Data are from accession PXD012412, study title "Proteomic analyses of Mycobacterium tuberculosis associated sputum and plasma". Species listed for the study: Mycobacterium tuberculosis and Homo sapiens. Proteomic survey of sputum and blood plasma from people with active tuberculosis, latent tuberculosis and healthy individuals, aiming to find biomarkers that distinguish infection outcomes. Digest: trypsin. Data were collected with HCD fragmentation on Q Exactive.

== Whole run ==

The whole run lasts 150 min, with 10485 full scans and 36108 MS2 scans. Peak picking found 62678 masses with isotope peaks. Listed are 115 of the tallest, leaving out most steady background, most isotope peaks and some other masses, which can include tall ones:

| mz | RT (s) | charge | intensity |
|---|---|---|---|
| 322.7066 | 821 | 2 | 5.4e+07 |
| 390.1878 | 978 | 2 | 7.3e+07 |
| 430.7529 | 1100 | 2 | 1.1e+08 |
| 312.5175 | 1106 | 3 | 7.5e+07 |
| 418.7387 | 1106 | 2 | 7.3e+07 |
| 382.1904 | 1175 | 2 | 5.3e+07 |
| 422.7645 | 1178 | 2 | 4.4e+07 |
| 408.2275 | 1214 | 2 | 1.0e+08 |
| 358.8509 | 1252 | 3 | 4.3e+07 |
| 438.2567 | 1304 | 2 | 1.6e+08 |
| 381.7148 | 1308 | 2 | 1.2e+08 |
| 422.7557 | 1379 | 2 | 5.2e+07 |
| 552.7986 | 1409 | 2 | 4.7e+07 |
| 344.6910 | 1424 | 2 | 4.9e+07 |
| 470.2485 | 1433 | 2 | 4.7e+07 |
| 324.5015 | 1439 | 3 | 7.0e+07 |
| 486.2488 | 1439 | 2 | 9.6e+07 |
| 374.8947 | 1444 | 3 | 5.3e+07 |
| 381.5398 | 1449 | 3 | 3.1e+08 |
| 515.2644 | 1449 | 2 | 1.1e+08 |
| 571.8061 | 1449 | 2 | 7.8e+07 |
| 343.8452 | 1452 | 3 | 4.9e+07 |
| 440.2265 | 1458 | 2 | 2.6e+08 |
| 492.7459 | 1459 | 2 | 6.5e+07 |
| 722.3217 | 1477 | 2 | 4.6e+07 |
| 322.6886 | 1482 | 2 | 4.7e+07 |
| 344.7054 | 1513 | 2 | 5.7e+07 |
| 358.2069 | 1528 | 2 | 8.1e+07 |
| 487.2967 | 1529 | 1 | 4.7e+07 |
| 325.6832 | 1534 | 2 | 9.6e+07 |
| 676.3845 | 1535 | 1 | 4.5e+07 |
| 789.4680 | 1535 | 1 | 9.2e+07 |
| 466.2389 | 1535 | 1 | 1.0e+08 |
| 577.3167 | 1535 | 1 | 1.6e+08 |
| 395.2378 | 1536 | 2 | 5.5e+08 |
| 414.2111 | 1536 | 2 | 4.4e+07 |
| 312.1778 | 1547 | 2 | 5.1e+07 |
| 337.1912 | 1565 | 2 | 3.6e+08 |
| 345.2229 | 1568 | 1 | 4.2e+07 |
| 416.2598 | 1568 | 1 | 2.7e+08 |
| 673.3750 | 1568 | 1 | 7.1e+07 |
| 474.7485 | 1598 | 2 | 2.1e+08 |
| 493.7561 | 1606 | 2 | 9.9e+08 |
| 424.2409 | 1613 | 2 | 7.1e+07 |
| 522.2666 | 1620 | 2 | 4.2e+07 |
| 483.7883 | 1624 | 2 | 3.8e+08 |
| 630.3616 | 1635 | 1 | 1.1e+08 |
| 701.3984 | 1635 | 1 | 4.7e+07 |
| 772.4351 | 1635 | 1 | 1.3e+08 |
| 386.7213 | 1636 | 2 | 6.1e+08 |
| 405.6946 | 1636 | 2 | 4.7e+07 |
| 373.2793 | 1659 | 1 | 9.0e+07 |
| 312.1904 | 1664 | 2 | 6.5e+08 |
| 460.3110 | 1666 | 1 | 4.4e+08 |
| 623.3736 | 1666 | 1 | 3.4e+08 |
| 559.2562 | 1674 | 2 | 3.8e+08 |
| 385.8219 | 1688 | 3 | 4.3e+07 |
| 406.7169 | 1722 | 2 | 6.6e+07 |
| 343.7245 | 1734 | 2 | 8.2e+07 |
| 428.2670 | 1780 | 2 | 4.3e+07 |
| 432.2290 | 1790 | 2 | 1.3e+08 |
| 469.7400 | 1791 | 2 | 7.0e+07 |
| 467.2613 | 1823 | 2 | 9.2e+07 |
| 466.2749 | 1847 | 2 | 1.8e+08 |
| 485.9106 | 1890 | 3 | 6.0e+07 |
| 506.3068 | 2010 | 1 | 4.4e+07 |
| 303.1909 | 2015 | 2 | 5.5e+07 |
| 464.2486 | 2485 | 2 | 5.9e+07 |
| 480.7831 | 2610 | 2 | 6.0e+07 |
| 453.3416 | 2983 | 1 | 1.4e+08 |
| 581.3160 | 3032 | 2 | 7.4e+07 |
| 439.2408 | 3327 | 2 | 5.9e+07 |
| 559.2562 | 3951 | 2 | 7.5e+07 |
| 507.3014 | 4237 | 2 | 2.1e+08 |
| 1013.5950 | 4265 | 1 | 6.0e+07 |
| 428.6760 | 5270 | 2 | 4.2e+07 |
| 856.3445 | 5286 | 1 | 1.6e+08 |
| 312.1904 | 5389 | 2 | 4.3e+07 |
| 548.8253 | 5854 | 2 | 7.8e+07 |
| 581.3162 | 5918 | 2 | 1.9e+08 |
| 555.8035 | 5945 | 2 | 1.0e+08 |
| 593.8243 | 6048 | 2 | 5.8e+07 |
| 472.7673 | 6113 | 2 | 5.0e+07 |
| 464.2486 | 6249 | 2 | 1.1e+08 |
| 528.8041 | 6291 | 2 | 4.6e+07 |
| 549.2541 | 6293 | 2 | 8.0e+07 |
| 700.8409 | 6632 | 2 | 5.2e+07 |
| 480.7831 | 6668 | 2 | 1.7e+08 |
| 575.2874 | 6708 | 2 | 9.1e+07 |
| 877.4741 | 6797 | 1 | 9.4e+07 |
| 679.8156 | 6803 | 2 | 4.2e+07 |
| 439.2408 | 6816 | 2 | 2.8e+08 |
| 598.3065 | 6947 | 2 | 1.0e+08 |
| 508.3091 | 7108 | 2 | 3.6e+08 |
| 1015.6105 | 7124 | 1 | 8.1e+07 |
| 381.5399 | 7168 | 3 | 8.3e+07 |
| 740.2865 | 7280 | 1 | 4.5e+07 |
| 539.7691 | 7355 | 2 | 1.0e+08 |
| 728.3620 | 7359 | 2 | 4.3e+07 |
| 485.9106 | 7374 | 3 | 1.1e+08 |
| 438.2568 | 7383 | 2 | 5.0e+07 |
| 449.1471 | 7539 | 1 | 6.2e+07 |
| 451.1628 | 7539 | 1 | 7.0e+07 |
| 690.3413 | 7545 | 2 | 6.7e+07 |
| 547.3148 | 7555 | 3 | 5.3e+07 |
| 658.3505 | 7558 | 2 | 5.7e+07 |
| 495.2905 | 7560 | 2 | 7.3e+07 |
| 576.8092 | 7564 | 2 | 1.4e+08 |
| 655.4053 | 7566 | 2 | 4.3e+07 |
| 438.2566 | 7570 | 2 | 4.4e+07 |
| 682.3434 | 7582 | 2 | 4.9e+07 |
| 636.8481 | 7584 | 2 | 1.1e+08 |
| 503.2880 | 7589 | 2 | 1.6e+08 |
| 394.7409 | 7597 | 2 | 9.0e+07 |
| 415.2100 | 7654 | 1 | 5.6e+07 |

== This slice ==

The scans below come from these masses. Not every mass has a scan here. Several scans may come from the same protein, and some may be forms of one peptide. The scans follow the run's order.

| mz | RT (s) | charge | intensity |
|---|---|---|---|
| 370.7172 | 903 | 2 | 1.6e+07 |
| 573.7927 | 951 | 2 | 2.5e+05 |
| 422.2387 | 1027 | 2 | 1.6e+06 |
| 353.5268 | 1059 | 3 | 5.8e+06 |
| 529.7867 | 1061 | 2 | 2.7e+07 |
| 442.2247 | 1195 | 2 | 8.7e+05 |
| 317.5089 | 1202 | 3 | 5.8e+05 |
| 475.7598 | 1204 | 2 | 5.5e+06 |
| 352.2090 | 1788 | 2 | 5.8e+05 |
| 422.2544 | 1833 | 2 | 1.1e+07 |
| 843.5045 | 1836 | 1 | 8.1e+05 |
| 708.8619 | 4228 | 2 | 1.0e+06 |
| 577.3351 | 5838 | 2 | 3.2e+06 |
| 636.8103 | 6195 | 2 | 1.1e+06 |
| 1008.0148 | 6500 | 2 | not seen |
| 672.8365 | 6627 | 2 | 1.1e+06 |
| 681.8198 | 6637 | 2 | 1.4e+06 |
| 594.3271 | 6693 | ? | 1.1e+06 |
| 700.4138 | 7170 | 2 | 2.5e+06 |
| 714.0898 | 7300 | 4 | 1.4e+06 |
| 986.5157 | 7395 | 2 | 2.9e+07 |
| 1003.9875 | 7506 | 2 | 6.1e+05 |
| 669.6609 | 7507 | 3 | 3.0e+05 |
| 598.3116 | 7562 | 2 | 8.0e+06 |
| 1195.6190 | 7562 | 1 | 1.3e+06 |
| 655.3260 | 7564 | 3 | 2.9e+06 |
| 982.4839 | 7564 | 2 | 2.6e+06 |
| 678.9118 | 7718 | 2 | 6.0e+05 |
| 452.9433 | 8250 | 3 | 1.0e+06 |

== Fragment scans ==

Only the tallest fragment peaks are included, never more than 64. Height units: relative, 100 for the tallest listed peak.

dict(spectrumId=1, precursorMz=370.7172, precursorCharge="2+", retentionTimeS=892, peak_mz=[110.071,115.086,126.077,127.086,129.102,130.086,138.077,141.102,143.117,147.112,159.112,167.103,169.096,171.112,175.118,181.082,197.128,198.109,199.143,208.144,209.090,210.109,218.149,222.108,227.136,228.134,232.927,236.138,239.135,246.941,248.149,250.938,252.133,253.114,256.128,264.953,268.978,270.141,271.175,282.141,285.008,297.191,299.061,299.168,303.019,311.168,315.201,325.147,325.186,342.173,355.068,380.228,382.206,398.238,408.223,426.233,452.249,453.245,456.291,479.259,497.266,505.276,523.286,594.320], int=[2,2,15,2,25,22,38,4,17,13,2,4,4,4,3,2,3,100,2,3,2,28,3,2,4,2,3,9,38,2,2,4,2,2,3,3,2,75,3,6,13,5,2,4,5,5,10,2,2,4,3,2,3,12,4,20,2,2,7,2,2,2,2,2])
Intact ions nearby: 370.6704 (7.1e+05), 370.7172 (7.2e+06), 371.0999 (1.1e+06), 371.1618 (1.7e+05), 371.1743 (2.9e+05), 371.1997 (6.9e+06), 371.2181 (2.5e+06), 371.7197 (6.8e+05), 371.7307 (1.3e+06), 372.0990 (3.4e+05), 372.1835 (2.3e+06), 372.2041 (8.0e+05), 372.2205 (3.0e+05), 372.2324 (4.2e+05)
Ranked matches: no reliable match

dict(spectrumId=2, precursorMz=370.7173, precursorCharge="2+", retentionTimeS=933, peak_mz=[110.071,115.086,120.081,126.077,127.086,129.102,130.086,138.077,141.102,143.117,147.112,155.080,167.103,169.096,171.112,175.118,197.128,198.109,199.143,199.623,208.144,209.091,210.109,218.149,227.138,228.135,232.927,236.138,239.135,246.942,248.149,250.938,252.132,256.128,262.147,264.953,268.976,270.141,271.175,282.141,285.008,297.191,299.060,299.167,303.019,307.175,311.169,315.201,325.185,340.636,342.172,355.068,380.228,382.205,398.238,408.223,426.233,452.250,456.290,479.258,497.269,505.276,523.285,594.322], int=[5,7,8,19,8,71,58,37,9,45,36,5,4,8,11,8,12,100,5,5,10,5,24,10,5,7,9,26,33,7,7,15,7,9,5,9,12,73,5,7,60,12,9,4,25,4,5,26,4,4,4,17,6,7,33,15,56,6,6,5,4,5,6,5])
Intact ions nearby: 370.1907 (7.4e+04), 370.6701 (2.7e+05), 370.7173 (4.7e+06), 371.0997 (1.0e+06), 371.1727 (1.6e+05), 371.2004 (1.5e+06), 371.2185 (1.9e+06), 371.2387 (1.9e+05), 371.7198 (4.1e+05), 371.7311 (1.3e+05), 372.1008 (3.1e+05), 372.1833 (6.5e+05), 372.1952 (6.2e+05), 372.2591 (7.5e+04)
Ranked matches: no peptide assigned

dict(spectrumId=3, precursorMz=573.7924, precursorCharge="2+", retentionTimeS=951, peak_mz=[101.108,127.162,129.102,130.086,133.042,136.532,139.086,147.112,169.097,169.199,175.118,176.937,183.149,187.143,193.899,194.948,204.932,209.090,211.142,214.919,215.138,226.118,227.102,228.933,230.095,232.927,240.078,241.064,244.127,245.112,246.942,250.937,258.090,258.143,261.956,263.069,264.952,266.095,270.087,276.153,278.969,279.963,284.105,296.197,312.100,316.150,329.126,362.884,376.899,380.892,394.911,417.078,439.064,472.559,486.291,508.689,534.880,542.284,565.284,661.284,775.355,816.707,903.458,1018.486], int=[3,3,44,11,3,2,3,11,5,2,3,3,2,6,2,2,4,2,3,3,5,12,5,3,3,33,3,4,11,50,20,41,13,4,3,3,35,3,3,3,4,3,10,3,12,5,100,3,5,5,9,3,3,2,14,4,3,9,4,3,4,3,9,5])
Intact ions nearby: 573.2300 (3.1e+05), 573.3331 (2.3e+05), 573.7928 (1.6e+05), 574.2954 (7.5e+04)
Ranked matches:
1) KDKC(+57.02)EPLEK (0.99)
Source protein: Alpha-1-acid glycoprotein 1 (ORM1, P02763) (or a close relative)
Marked peaks:
  101.108 a1
  129.102 y1-H2O
  130.086 y1-NH3
  133.042 imm(C(cam))
  147.112 y1
  226.118 b2-H2O
  227.102 b2-NH3
  244.127 b2
  258.143 y2-H2O
  276.153 y2
  486.291 y4
  565.284 precursor-NH3 2+
  775.355 y6
  903.458 y7
  1018.486 y8

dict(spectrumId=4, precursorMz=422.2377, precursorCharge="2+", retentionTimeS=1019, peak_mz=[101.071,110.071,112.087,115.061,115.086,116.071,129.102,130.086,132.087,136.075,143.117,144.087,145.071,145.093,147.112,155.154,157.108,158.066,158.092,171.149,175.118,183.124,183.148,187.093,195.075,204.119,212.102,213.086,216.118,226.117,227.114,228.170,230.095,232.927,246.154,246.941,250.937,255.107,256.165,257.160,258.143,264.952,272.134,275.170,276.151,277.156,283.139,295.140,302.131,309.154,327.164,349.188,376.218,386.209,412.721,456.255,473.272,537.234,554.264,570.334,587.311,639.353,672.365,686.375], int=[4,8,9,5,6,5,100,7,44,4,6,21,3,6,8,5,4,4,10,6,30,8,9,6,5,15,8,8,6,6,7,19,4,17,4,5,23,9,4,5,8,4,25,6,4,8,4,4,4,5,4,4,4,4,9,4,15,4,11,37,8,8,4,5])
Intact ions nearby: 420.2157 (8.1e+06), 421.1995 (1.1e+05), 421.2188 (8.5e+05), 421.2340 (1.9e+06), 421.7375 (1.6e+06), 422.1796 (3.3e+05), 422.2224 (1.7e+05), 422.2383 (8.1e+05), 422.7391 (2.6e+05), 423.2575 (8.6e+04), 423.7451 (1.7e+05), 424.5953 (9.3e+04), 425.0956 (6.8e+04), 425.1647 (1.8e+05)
Ranked matches:
1) QKNPTQK (0.75)
Marked peaks:
  101.071 a1
  129.102 y1-H2O
  130.086 y1-NH3
  147.112 y1
  226.117 b4-NH3 2+
  257.160 b2
  258.143 y2-NH3
  275.170 y2
  276.151 b5-H2O 2+
  349.188 b6 2+
  376.218 y3
  473.272 y4
  587.311 y5

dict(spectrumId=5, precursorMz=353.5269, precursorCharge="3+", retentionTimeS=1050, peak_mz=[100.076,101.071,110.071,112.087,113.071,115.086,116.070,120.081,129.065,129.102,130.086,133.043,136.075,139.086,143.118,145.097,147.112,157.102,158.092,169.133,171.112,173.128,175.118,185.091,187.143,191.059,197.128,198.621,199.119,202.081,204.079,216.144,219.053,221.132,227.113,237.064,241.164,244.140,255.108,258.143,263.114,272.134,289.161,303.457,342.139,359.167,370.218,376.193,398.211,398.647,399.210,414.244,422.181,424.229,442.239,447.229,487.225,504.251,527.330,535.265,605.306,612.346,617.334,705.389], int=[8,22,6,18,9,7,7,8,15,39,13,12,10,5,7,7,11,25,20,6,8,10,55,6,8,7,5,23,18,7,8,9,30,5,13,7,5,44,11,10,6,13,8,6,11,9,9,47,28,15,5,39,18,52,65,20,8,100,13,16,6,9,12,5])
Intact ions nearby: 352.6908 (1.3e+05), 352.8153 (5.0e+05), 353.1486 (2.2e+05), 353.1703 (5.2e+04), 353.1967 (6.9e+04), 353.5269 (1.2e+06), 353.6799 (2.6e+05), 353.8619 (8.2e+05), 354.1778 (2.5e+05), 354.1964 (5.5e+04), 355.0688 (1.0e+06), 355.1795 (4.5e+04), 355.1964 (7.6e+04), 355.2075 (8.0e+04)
Ranked matches:
1) RSPTLGASNR (0.99)
Source protein: Myeloperoxidase (MPO, P05164)
Marked peaks:
  101.071 internal GA-CO
  112.087 imm(R-NH3)
  129.065 internal GA
  143.118 internal LG-CO
  158.092 y1-NH3
  171.112 internal LG
  175.118 y1
  185.091 internal SP
  202.081 internal SN
  216.144 a2
  227.113 b2-NH3
  244.140 b2
  272.134 y2-NH3
  289.161 y2
  359.167 y3-NH3
  376.193 y3
  414.244 a4
  424.229 b4-H2O
  442.239 b4
  447.229 y4
  487.225 y5-NH3
  504.251 y5
  612.346 b6
  617.334 y6

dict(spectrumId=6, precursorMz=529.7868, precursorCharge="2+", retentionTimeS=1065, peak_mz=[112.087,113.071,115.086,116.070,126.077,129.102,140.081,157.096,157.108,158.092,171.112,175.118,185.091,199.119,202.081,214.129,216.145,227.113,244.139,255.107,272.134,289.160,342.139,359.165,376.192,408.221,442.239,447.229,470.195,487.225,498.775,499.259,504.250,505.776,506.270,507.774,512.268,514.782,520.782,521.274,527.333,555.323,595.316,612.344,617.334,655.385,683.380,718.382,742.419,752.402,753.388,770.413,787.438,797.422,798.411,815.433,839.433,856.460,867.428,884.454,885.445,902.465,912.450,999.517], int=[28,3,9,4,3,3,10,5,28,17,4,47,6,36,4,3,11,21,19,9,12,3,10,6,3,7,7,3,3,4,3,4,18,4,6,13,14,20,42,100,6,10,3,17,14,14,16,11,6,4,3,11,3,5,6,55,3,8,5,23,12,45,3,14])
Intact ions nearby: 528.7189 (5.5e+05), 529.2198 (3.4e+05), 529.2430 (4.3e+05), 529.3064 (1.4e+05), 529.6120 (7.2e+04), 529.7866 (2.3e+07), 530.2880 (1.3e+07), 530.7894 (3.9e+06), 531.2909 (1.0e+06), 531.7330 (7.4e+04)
Same neutral mass as scan 5, in a different charge state and at about the same time. Recurring here: scan 5's b4, b6, y1, y2, y3, y4, y5 and y6.
Ranked matches:
1) RSPTLGASNR (0.99)
Source protein: Myeloperoxidase (MPO, P05164)
Marked peaks:
  112.087 imm(R-NH3)
  157.096 internal SP-CO
  157.108 y1-H2O
  158.092 y1-NH3
  171.112 internal LG
  175.118 y1
  185.091 internal SP
  202.081 internal SN
  216.145 a2
  227.113 b2-NH3
  244.139 b2
  272.134 y2-NH3
  289.160 y2
  359.165 y3-NH3
  376.192 y3
  408.221 y8 2+
  442.239 b4
  447.229 y4
  487.225 y5-NH3
  504.250 y5
  520.782 precursor-H2O 2+
  521.274 precursor-NH3 2+
  555.323 b5
  595.316 b6-NH3
  612.344 b6
  617.334 y6
  655.385 a7
  683.380 b7
  718.382 y7
  742.419 a8
  752.402 b8-H2O
  753.388 b8-NH3
  770.413 b8
  797.422 y8-H2O
  798.411 y8-NH3
  815.433 y8
  856.460 a9
  867.428 b9-NH3
  884.454 b9
  885.445 y9-NH3
  902.465 y9

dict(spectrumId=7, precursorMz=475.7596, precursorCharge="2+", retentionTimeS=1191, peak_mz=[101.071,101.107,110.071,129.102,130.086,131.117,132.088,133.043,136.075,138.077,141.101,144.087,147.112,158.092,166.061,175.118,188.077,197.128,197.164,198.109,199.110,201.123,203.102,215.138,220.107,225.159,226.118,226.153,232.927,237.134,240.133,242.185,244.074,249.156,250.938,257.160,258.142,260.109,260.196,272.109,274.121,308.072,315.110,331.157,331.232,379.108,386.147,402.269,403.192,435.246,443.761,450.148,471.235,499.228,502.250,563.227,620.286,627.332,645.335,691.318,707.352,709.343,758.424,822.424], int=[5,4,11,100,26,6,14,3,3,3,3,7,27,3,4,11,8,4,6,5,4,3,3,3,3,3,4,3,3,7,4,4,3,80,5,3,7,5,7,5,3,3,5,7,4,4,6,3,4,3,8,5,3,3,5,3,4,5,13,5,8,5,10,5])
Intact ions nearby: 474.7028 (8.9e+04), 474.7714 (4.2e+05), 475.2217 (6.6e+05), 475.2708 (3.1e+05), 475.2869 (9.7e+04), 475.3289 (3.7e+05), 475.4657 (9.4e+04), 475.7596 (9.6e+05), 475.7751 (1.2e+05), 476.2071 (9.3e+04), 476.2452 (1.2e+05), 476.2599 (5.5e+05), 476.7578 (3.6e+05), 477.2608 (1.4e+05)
Ranked matches:
1) KLC(+57.02)M(+15.99)AALK (0.99)
Source protein: Vitamin D-binding protein (GC, P02774)
Marked peaks:
  101.107 a1
  129.102 y1-H2O
  130.086 y1-NH3
  133.043 imm(C(cam))
  147.112 y1
  225.159 b2-NH3
  242.185 b2
  260.196 y2
  331.232 y3
  402.269 y4
  443.761 precursor-CH4SO 2+
  620.286 b5
  645.335 y6-CH4SO
  691.318 b6
  709.343 y6
  758.424 y7-CH4SO
  822.424 y7

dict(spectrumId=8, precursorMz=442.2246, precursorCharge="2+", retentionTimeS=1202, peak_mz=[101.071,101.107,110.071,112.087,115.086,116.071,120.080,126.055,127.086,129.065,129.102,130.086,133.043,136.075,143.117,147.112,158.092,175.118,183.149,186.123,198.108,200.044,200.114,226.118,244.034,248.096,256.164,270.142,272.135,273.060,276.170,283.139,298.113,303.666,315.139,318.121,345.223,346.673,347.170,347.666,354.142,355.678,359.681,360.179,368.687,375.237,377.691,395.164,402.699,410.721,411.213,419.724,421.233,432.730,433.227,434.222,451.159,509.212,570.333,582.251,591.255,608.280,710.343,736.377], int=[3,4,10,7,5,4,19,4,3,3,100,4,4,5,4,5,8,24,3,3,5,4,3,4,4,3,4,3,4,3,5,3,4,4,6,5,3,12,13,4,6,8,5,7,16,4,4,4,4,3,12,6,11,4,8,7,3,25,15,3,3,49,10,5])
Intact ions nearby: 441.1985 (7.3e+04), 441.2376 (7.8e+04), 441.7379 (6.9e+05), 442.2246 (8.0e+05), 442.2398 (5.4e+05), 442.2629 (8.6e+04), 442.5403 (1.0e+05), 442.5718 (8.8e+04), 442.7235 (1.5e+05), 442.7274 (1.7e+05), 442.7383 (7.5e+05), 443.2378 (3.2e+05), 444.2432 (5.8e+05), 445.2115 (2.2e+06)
Ranked matches:
1) FKVSSC(+57.02)R (0.98)
Source protein: Integrin beta-2 (ITGB2, P05107)
Marked peaks:
  101.107 imm(K)
  112.087 imm(R-NH3)
  120.080 imm(F)
  133.043 imm(C(cam))
  158.092 y1-NH3
  175.118 y1
  276.170 b2
  318.121 y2-NH3
  360.179 y6-NH3 2+
  368.687 y6 2+
  375.237 b3
  509.212 y4
  591.255 y5-NH3
  608.280 y5
  736.377 y6

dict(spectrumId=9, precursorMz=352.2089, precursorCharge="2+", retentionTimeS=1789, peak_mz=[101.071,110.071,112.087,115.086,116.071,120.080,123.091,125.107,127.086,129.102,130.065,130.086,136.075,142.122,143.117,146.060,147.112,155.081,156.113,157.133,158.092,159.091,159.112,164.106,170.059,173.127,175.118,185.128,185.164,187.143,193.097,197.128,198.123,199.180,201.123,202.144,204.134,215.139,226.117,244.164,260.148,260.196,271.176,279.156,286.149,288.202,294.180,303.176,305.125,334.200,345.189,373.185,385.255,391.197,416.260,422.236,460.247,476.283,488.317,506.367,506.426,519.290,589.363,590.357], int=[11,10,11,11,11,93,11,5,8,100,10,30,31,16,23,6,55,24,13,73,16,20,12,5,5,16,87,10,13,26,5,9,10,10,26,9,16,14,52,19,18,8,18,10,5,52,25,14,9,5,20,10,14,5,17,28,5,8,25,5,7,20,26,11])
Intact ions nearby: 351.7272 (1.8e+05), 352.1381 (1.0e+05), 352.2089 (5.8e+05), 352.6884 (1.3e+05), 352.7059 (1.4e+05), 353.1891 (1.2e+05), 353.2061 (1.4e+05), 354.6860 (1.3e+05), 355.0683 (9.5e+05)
Ranked matches:
1) ALPGAFK (0.90)
Source protein: Myosin-9 (MYH9, P35579)
Marked peaks:
  120.080 imm(F)
  129.102 y1-H2O
  130.086 y1-NH3
  147.112 y1
  157.133 a2
  185.128 b2
  226.117 internal PGA
  260.148 y5 2+
  294.180 y2
  373.185 internal PGAF
  422.236 y4
  519.290 y5

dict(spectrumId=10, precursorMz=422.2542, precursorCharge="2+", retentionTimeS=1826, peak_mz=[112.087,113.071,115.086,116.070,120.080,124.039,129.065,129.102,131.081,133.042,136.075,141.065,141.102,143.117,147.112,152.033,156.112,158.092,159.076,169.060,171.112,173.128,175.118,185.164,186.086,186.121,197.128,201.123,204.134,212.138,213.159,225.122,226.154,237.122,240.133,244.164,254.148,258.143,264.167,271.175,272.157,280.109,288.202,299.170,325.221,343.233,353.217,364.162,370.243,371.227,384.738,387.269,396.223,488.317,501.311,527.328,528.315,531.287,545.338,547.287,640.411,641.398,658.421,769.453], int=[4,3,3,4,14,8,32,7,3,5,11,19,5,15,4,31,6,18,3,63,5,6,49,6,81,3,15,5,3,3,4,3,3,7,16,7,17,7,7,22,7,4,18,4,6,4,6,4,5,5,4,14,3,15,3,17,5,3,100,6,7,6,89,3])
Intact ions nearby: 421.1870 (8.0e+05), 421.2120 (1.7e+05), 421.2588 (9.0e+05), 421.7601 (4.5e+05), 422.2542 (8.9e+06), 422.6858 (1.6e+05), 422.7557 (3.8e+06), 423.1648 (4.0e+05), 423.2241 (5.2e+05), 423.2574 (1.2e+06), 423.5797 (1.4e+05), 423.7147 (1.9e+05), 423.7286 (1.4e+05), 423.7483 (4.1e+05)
Ranked matches:
1) GQLGTVLR (0.99)
Source protein: Myeloperoxidase (MPO, P05164)
Marked peaks:
  112.087 imm(R-NH3)
  131.081 internal GT-CO
  141.065 internal GT-H2O
  143.117 internal LG-CO
  158.092 a2
  159.076 internal GT
  169.060 b2-NH3
  171.112 internal LG
  173.128 internal TV-CO
  175.118 y1
  185.164 internal VL-CO
  186.086 b2
  201.123 internal TV
  213.159 internal VL
  240.133 internal GTV-H2O
  254.148 internal LGT-H2O
  258.143 internal GTV
  264.167 y5-H2O 2+
  271.175 a3
  272.157 internal LGT
  288.202 y2
  299.170 b3
  370.243 y3-NH3
  371.227 internal LGTV
  384.738 y7-H2O 2+
  387.269 y3
  488.317 y4
  527.328 y5-H2O
  528.315 y5-NH3
  545.338 y5
  640.411 y6-H2O
  641.398 y6-NH3
  658.421 y6
  769.453 y7-NH3

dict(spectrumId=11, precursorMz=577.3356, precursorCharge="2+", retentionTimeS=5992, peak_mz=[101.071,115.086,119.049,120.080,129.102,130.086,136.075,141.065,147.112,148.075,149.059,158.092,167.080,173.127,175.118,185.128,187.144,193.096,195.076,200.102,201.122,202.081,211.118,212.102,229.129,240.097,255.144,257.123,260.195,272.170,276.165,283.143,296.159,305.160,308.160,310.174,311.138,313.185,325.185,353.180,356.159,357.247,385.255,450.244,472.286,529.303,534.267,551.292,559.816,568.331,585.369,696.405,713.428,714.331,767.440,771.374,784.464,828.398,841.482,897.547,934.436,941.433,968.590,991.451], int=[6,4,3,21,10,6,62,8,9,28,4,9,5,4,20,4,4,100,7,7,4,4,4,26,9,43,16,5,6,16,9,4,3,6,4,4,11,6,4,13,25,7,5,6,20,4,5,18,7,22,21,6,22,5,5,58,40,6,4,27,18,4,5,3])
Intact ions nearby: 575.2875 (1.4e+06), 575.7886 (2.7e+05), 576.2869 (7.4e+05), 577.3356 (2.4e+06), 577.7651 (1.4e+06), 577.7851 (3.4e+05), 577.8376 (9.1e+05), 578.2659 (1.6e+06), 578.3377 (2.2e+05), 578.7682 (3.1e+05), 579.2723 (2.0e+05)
Ranked matches:
1) (+57.02)-QALAQISLPR (0.75)
Source protein: Myeloperoxidase (MPO, P05164), if the peptide is right
Marked peaks:
  101.071 imm(Q)
  158.092 a1
  175.118 y1
  229.129 a2
  240.097 b2-NH3
  255.144 y2-NH3
  257.123 b2
  272.170 y2
  313.185 internal LAQ
  353.180 b3-NH3
  385.255 y3
  472.286 y4
  551.292 b5-H2O
  568.331 precursor-H2O 2+
  585.369 y5
  696.405 y6-NH3
  713.428 y6
  767.440 y7-NH3
  784.464 y7
  897.547 y8
  968.590 y9

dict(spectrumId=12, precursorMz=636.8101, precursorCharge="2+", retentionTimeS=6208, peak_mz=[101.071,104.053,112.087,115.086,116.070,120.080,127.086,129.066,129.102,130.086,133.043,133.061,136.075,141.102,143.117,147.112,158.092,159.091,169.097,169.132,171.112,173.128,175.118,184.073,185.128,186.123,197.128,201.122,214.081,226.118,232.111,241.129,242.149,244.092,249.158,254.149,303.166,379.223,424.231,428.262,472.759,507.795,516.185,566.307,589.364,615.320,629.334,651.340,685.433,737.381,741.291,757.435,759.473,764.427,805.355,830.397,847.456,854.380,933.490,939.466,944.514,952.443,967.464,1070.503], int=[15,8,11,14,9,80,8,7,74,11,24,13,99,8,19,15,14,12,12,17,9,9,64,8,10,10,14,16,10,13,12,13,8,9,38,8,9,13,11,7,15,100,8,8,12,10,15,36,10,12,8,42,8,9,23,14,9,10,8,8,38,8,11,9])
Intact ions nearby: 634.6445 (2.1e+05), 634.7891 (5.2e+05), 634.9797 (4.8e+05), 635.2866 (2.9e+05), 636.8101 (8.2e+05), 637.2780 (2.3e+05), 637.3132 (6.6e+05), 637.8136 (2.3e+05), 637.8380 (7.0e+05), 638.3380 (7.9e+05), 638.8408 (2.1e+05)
Ranked matches:
1) C(+39.99)DTRPQLLMR (0.75)
Source protein: Integrin beta-2 (ITGB2, P05107), if the peptide is right
Marked peaks:
  101.071 imm(Q)
  104.053 imm(M)
  112.087 imm(R-NH3)
  158.092 y1-NH3
  175.118 y1
  379.223 y6 2+
  507.795 y8 2+
  516.185 b4
  741.291 b6
  757.435 y6
  854.380 b7
  939.466 a8
  967.464 b8

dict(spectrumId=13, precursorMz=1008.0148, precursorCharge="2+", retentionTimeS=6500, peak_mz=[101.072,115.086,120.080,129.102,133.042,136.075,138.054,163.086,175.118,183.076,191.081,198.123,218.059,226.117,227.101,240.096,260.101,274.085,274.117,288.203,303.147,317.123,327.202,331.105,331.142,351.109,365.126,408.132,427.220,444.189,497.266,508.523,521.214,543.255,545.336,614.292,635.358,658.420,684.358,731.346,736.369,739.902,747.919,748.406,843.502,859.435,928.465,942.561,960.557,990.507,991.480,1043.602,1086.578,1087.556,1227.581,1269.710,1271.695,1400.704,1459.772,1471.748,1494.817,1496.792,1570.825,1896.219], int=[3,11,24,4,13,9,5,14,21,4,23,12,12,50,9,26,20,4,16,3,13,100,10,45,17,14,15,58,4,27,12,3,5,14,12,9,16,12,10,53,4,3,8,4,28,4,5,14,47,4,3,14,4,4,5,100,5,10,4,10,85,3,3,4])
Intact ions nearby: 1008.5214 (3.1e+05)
Relative to scan 10, the neutral mass is about 1171.52 Da heavier. The peaks in common include that scan's y1, y2, y5 and y6.
Ranked matches:
1) (+43.01)-FC(+57.02)GLPQPETVGQLGTVLR (0.90)
Source protein: Myeloperoxidase (MPO, P05164)
Marked peaks:
  101.072 imm(Q)
  120.080 imm(F)
  133.042 imm(C(cam))
  163.086 a1
  175.118 y1
  191.081 b1
  198.123 internal PQ-CO
  218.059 internal C(+57.02)G
  226.117 internal PQ
  227.101 internal PE
  288.203 y2
  331.142 internal C(+57.02)GL
  351.109 b2
  408.132 b3
  521.214 b4
  545.336 y5
  635.358 y12 2+
  658.420 y6
  747.919 y14 2+
  843.502 y8
  942.561 y9
  1043.602 y10
  1269.710 y12
  1494.817 y14

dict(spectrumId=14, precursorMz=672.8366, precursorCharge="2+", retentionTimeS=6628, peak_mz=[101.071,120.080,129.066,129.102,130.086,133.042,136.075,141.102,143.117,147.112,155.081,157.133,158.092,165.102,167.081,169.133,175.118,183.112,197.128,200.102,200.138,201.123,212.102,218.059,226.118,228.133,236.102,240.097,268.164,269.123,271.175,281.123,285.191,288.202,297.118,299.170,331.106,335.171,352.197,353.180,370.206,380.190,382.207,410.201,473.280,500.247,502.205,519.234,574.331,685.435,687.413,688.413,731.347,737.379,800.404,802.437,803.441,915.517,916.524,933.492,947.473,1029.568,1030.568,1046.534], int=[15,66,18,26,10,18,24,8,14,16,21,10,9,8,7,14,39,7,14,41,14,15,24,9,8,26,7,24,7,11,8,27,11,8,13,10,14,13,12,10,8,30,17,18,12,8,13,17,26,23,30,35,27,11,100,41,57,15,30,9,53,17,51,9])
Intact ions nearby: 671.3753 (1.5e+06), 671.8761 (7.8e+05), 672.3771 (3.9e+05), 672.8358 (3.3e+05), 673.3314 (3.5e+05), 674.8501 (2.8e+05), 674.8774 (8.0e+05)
Ranked matches:
1) (+57.02)-GPSVFPLAPC(+57.02)SR (0.60)
Source protein: Immunoglobulin heavy constant gamma 3 (IGHG3, P01860) (or a close relative), if the peptide is right
Marked peaks:
  120.080 imm(F)
  133.042 imm(C(cam))
  158.092 y1-NH3
  175.118 y1
  212.102 b2
  281.123 b3-H2O
  380.190 b4-H2O
  502.205 y4-NH3
  519.234 y4
  800.404 y7
  947.473 y8
  1046.534 y9

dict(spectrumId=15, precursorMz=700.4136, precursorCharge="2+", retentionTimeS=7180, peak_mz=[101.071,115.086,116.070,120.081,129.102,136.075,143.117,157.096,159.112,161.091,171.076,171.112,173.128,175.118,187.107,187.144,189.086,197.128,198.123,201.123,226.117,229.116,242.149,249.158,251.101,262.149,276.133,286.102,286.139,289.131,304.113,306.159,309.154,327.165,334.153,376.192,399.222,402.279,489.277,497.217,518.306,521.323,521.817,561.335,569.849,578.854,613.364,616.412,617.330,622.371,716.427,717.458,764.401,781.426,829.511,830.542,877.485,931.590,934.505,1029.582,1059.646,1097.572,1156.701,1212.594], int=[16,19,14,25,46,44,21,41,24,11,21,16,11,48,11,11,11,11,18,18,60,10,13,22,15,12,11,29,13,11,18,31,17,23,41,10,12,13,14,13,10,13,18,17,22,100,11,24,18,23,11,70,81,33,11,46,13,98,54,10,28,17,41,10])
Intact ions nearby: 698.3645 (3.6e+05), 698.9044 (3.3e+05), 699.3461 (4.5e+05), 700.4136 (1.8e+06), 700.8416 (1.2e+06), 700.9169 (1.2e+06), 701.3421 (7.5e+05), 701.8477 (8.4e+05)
Ranked matches:
1) (+43.01)-LSPQTLTTIVKR (0.90)
Source protein: Grancalcin (GCA, P28676)
Marked peaks:
  101.071 imm(Q)
  129.102 a1
  157.096 b1
  175.118 y1
  226.117 b2-H2O
  309.154 internal PQT-H2O
  327.165 internal PQT
  402.279 y3
  521.323 y9-H2O 2+
  521.817 y9-NH3 2+
  569.849 y10-H2O 2+
  578.854 y10 2+
  613.364 b11 2+
  616.412 y5
  622.371 y11 2+
  717.458 y6
  830.542 y7
  931.590 y8
  1059.646 y9
  1156.701 y10

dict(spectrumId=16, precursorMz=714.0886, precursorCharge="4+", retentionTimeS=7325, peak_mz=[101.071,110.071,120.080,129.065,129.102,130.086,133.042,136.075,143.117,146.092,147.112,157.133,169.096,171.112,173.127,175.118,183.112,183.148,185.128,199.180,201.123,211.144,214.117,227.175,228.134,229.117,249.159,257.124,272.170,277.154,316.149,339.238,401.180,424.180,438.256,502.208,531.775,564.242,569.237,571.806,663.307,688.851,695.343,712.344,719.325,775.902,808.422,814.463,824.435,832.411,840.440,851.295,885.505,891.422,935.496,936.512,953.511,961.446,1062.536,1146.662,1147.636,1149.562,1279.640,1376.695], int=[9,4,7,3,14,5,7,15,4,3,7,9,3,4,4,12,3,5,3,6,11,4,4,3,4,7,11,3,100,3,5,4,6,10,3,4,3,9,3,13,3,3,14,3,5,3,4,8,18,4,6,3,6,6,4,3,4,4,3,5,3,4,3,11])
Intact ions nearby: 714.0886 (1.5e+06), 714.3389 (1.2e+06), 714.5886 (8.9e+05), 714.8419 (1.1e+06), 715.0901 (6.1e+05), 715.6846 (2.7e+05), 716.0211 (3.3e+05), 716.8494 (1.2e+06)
Ranked matches:
1) VNC(+57.02)ETSC(+57.02)VQQPPC(+57.02)FPLKIPPNDPR (0.90)
Source protein: Myeloperoxidase (MPO, P05164)
Marked peaks:
  101.071 imm(Q)
  120.080 imm(F)
  133.042 imm(C(cam))
  175.118 y1
  214.117 b2
  272.170 y2
  339.238 internal PLK
  424.180 internal PPND
  502.208 internal PPC(+57.02)F
  695.343 y6
  712.344 internal PPC(+57.02)FPL
  775.902 y13 2+
  808.422 y7
  824.435 y14 2+
  851.295 b7
  936.512 y8
  1146.662 y10

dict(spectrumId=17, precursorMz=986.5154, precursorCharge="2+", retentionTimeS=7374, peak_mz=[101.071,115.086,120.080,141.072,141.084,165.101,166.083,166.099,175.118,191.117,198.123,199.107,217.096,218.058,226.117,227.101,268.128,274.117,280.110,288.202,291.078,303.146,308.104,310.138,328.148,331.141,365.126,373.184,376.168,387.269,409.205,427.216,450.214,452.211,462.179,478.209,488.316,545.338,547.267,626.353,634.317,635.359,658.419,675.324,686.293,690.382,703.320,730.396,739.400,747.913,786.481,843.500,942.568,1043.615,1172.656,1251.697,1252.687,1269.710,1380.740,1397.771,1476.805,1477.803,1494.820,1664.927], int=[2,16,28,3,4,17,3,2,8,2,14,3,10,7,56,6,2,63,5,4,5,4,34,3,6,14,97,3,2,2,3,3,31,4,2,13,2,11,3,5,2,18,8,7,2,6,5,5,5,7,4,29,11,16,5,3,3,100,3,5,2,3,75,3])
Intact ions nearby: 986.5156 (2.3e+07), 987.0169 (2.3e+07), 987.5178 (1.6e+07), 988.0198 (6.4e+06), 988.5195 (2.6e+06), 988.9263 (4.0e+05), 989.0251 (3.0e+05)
Compared with scan 13, the neutral mass is about 43.00 Da lighter. Recurring here: scan 13's y6, y8, y9, y10, y12, y12 2+, y14 and y14 2+. Shifted by that mass: that scan's b2 to 308.104, b3 to 365.126, b4 to 478.209.
Ranked matches:
1) FC(+57.02)GLPQPETVGQLGTVLR (0.99)
Source protein: Myeloperoxidase (MPO, P05164)
Marked peaks:
  101.071 imm(Q)
  120.080 imm(F)
  175.118 y1
  198.123 internal PQ-CO
  199.107 internal PE-CO
  218.058 internal C(+57.02)G
  226.117 internal PQ
  227.101 internal PE
  280.110 a2
  288.202 y2
  308.104 b2
  310.138 internal PET-H2O
  328.148 internal PET
  331.141 internal C(+57.02)GL
  365.126 b3
  387.269 y3
  427.216 internal PETV
  450.214 a4
  452.211 internal PQPE
  478.209 b4
  488.316 y4
  545.338 y5
  626.353 y12-H2O 2+
  635.359 y12 2+
  658.419 y6
  675.324 a6
  686.293 b6-NH3
  690.382 y13-H2O 2+
  703.320 b6
  739.400 y14-NH3 2+
  747.913 y14 2+
  786.481 y7
  843.500 y8
  942.568 y9
  1043.615 y10
  1172.656 y11
  1251.697 y12-H2O
  1252.687 y12-NH3
  1269.710 y12
  1380.740 y13-NH3
  1397.771 y13
  1476.805 y14-H2O
  1477.803 y14-NH3
  1494.820 y14
  1664.927 y16

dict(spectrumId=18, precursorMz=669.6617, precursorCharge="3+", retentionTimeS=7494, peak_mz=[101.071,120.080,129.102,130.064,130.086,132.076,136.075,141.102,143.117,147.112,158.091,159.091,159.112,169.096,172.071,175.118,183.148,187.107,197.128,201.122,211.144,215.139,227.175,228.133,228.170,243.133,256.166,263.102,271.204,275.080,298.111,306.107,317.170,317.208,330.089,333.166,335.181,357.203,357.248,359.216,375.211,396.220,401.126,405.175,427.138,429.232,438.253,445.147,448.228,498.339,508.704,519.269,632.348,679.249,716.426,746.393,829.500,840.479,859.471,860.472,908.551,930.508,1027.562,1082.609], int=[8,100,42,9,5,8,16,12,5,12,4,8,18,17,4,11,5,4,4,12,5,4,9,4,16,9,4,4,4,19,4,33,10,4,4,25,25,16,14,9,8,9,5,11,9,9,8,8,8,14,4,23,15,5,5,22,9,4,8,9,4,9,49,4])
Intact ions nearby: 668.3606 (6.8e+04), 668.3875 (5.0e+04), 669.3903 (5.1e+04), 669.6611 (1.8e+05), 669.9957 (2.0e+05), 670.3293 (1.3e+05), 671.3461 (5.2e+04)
Ranked matches:
1) (+43.01)-DFVNC(+57.02)STLPALNLASWR (0.85)
Source protein: Myeloperoxidase (MPO, P05164)
Marked peaks:
  120.080 imm(F)
  158.091 y1-NH3
  159.091 imm(W)
  175.118 y1
  306.107 b2
  396.220 internal PALN
  405.175 b3
  448.228 y3
  519.269 y4
  632.348 y5
  679.249 b5
  746.393 y6
  859.471 y7
  860.472 y7 isotope
  930.508 y8
  1027.562 y9

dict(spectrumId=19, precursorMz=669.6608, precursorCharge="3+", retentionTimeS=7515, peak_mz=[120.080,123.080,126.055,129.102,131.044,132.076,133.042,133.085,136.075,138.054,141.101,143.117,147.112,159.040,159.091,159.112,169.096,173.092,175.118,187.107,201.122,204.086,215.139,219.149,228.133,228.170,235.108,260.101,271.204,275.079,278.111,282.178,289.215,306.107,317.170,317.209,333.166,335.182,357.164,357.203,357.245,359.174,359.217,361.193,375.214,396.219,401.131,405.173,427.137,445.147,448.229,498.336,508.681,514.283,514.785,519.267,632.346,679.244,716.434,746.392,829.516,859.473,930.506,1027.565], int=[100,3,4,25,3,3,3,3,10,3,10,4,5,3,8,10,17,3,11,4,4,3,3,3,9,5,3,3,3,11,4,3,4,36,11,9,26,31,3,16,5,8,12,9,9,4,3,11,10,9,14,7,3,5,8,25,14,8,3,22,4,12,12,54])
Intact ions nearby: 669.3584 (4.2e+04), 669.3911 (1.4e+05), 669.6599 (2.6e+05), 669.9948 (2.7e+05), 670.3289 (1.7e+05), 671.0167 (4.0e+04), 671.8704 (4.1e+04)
The same precursor as scan 18 and at about the same time. The peaks in common include that scan's y1, y3, y4, y5, y6, y7, y8 and y9.
Ranked matches:
1) (+43.01)-DFVNC(+57.02)STLPALNLASWR (0.90)
Source protein: Myeloperoxidase (MPO, P05164)
Marked peaks:
  120.080 imm(F)
  131.044 a1
  133.042 imm(C(cam))
  141.101 internal PA-CO
  159.040 b1
  159.091 imm(W)
  169.096 internal PA
  175.118 y1
  215.139 internal TL
  228.133 internal LN
  275.079 internal NC(+57.02)
  278.111 a2
  282.178 internal LPA
  306.107 b2
  361.193 y2
  396.219 internal PALN
  405.173 b3
  448.229 y3
  514.283 y9 2+
  519.267 y4
  632.346 y5
  679.244 b5
  746.392 y6
  859.473 y7
  930.506 y8
  1027.565 y9

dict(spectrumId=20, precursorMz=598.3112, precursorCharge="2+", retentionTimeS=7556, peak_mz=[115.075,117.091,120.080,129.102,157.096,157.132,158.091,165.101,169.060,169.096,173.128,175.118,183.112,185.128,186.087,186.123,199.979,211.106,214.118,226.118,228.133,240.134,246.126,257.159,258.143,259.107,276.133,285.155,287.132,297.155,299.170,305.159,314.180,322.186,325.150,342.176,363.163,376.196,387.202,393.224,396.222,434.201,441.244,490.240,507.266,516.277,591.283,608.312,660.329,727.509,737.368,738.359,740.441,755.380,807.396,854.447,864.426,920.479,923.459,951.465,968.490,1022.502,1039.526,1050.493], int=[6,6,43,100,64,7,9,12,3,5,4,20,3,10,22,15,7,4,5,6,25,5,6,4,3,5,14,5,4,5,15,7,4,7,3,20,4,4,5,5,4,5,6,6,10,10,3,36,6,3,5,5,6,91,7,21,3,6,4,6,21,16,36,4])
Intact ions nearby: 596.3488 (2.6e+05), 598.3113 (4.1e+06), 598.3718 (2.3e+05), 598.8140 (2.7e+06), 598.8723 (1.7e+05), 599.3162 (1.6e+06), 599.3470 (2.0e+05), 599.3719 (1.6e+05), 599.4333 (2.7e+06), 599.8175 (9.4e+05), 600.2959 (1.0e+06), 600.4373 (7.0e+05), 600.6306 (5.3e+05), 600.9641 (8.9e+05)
Ranked matches:
1) (+43.01)-IANVFTNAFR (0.90)
Source protein: Myeloperoxidase (MPO, P05164)
Marked peaks:
  120.080 imm(F)
  129.102 a1
  157.096 b1
  158.091 y1-NH3
  175.118 y1
  186.087 internal AN
  186.123 internal NV-CO
  214.118 internal NV
  228.133 b2
  285.155 internal ANV
  287.132 internal TNA
  305.159 y2-NH3
  314.180 a3
  322.186 y2
  325.150 b3-NH3
  342.176 b3
  363.163 internal FTN
  376.196 y3-NH3
  393.224 y3
  434.201 internal FTNA
  441.244 b4
  490.240 y4-NH3
  507.266 y4
  591.283 y5-NH3
  608.312 y5
  737.368 y6-H2O
  738.359 y6-NH3
  755.380 y6
  854.447 y7
  951.465 y8-NH3
  968.490 y8
  1022.502 y9-NH3
  1039.526 y9

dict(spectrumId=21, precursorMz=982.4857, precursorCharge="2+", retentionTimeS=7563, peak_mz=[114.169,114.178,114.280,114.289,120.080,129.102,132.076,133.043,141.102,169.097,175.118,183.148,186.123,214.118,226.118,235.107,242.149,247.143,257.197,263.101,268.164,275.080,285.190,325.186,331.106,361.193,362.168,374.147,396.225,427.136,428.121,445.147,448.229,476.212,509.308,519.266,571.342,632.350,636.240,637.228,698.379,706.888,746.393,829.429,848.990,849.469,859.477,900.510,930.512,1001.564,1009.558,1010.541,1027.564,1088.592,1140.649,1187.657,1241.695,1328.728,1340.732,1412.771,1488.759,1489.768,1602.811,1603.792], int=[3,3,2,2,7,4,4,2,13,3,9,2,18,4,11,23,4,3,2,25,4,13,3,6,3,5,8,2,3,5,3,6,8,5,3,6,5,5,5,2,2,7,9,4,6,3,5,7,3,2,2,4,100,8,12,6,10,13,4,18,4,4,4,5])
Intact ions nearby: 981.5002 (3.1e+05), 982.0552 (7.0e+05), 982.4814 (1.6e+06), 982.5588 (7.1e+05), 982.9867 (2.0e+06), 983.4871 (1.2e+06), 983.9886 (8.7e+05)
Relative to scan 19, the neutral mass is about 43.00 Da lighter. Shared peaks include scan 19's y2, y3, y4, y5, y6, y7, y8 and y9. Shifted by that mass: scan 19's b2 to 263.101, b3 to 362.168, b5 to 636.240.
Ranked matches:
1) DFVNC(+57.02)STLPALNLASWR (0.99)
Source protein: Myeloperoxidase (MPO, P05164)
Marked peaks:
  120.080 imm(F)
  133.043 imm(C(cam))
  141.102 internal PA-CO
  169.097 internal PA
  175.118 y1
  186.123 internal VN-CO
  214.118 internal VN
  235.107 a2
  247.143 internal FV
  263.101 b2
  275.080 internal NC(+57.02)
  361.193 y2
  362.168 b3
  374.147 internal VNC(+57.02)
  396.225 internal PALN
  448.229 y3
  476.212 b4
  509.308 internal PALNL
  519.266 y4
  632.350 y5
  636.240 b5
  746.393 y6
  859.477 y7
  930.512 y8
  1009.558 y9-H2O
  1010.541 y9-NH3
  1027.564 y9
  1140.649 y10
  1241.695 y11
  1328.728 y12
  1488.759 y13
  1489.768 y13 isotope
  1602.811 y14

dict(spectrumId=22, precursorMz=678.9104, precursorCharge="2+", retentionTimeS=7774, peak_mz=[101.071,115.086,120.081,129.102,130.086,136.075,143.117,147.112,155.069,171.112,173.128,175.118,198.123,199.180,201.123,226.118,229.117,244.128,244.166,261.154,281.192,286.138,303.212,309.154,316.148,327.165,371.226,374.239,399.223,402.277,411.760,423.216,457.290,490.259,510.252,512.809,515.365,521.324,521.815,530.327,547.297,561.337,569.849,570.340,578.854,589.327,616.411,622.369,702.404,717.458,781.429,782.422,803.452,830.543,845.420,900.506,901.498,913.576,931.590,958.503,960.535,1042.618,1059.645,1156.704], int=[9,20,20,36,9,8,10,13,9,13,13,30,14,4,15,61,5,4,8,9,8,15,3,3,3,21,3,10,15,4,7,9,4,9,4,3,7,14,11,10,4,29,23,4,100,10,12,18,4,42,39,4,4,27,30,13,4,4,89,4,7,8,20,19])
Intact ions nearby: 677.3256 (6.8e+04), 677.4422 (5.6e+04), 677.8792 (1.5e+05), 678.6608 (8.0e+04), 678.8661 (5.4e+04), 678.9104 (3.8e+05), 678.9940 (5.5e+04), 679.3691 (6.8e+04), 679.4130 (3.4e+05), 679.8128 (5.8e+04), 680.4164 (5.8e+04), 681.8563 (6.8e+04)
Relative to scan 15, this peptide measures about 43.01 Da lighter. Shared peaks include that scan's y5, y6, y7, y8, y9, y10, y10 2+ and y11 2+.
Ranked matches:
1) LSPQTLTTIVKR (0.99)
Source protein: Grancalcin (GCA, P28676)
Marked peaks:
  101.071 imm(Q)
  173.128 a2
  175.118 y1
  198.123 internal PQ-CO
  201.123 b2
  226.118 internal PQ
  303.212 y2
  309.154 internal PQT-H2O
  327.165 internal PQT
  402.277 y3
  457.290 y8-H2O 2+
  510.252 b5-NH3
  515.365 y4
  521.324 y9-H2O 2+
  521.815 y9-NH3 2+
  530.327 y9 2+
  569.849 y10-H2O 2+
  570.340 y10-NH3 2+
  578.854 y10 2+
  616.411 y5
  622.369 y11 2+
  717.458 y6
  830.543 y7
  913.576 y8-H2O
  931.590 y8
  1042.618 y9-NH3
  1059.645 y9
  1156.704 y10

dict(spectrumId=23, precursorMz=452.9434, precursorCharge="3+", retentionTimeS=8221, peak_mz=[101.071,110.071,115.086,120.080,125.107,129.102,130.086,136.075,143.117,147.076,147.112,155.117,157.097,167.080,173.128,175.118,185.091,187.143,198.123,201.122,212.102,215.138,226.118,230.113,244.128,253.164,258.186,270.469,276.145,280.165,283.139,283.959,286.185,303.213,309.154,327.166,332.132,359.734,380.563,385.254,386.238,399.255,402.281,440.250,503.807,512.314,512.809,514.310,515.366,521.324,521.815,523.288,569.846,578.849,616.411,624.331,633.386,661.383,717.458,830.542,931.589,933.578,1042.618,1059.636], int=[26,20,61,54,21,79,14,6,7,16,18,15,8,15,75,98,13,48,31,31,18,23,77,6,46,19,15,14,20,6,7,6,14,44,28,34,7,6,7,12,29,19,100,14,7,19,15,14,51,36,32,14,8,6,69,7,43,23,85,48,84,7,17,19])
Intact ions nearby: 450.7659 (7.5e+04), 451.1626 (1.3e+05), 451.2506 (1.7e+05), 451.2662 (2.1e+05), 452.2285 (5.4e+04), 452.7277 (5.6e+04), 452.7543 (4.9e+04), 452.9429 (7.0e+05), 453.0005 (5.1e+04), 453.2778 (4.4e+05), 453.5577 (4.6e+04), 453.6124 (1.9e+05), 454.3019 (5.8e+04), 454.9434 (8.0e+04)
Same neutral mass as scan 22, in a different charge state, but 7 min later. Shared peaks include scan 22's y2, y3, y4, y5, y6, y7, y8 and y10 2+.
Ranked matches:
1) LSPQTLTTIVKR (0.99)
Source protein: Grancalcin (GCA, P28676)
Marked peaks:
  101.071 imm(Q)
  157.097 internal SP-CO
  167.080 internal SP-H2O
  173.128 a2
  175.118 y1
  185.091 internal SP
  187.143 internal TL-CO
  198.123 internal PQ-CO
  201.122 b2
  212.102 internal QT-H2O
  215.138 internal TL
  226.118 internal PQ
  230.113 internal QT
  258.186 y4 2+
  280.165 b3-H2O
  286.185 y2-NH3
  303.213 y2
  309.154 internal PQT-H2O
  327.166 internal PQT
  385.254 y3-NH3
  386.238 y10 3+
  402.281 y3
  440.250 internal PQTL
  515.366 y4
  521.324 y9-H2O 2+
  521.815 y9-NH3 2+
  569.846 y10-H2O 2+
  578.849 y10 2+
  616.411 y5
  717.458 y6
  830.542 y7
  931.589 y8
  1042.618 y9-NH3

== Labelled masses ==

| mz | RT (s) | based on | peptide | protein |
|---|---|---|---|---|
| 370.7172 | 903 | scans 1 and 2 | not assigned | - |
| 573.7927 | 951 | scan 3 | KDKC(+57.02)EPLEK | ORM1 (or a close relative) |
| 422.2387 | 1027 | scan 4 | QKNPTQK (uncertain) | - |
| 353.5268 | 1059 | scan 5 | RSPTLGASNR | MPO |
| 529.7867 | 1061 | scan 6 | RSPTLGASNR | MPO |
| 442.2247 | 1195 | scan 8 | FKVSSC(+57.02)R | ITGB2 |
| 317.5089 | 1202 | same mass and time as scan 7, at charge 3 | KLC(+57.02)M(+15.99)AALK | GC |
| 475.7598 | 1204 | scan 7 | KLC(+57.02)M(+15.99)AALK | GC |
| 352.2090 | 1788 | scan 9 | ALPGAFK | MYH9 |
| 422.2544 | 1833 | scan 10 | GQLGTVLR | MPO |
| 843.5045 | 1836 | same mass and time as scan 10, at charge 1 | GQLGTVLR | MPO |
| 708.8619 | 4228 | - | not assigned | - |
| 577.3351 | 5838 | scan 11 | (+57.02)-QALAQISLPR (uncertain) | MPO, if the peptide is right |
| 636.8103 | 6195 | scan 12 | C(+39.99)DTRPQLLMR (uncertain) | ITGB2, if the peptide is right |
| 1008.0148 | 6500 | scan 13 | (+43.01)-FC(+57.02)GLPQPETVGQLGTVLR | MPO |
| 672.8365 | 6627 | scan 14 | (+57.02)-GPSVFPLAPC(+57.02)SR (uncertain) | IGHG3 (or a close relative), if the peptide is right |
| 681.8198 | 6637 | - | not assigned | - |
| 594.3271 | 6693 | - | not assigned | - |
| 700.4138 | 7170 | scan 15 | (+43.01)-LSPQTLTTIVKR | GCA |
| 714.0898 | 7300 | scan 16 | VNC(+57.02)ETSC(+57.02)VQQPPC(+57.02)FPLKIPPNDPR | MPO |
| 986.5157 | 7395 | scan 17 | FC(+57.02)GLPQPETVGQLGTVLR | MPO |
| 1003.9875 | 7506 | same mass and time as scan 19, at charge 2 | (+43.01)-DFVNC(+57.02)STLPALNLASWR | MPO |
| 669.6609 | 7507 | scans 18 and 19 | (+43.01)-DFVNC(+57.02)STLPALNLASWR | MPO |
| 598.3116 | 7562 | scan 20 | (+43.01)-IANVFTNAFR | MPO |
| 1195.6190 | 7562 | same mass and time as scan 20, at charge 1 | (+43.01)-IANVFTNAFR | MPO |
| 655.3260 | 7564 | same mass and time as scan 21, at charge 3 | DFVNC(+57.02)STLPALNLASWR | MPO |
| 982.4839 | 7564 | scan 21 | DFVNC(+57.02)STLPALNLASWR | MPO |
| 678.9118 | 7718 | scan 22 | LSPQTLTTIVKR | GCA |
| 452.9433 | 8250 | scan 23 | LSPQTLTTIVKR | GCA |

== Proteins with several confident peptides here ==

- Scans 5, 6, 10, 13, 16, 17, 18, 19, 20 and 21: 6 peptides of Myeloperoxidase (MPO, P05164). These scans cover residues 184-193, 279-302, 490-499, 605-622 and 726-742 of its 745 residues. Scan 11 may belong here too.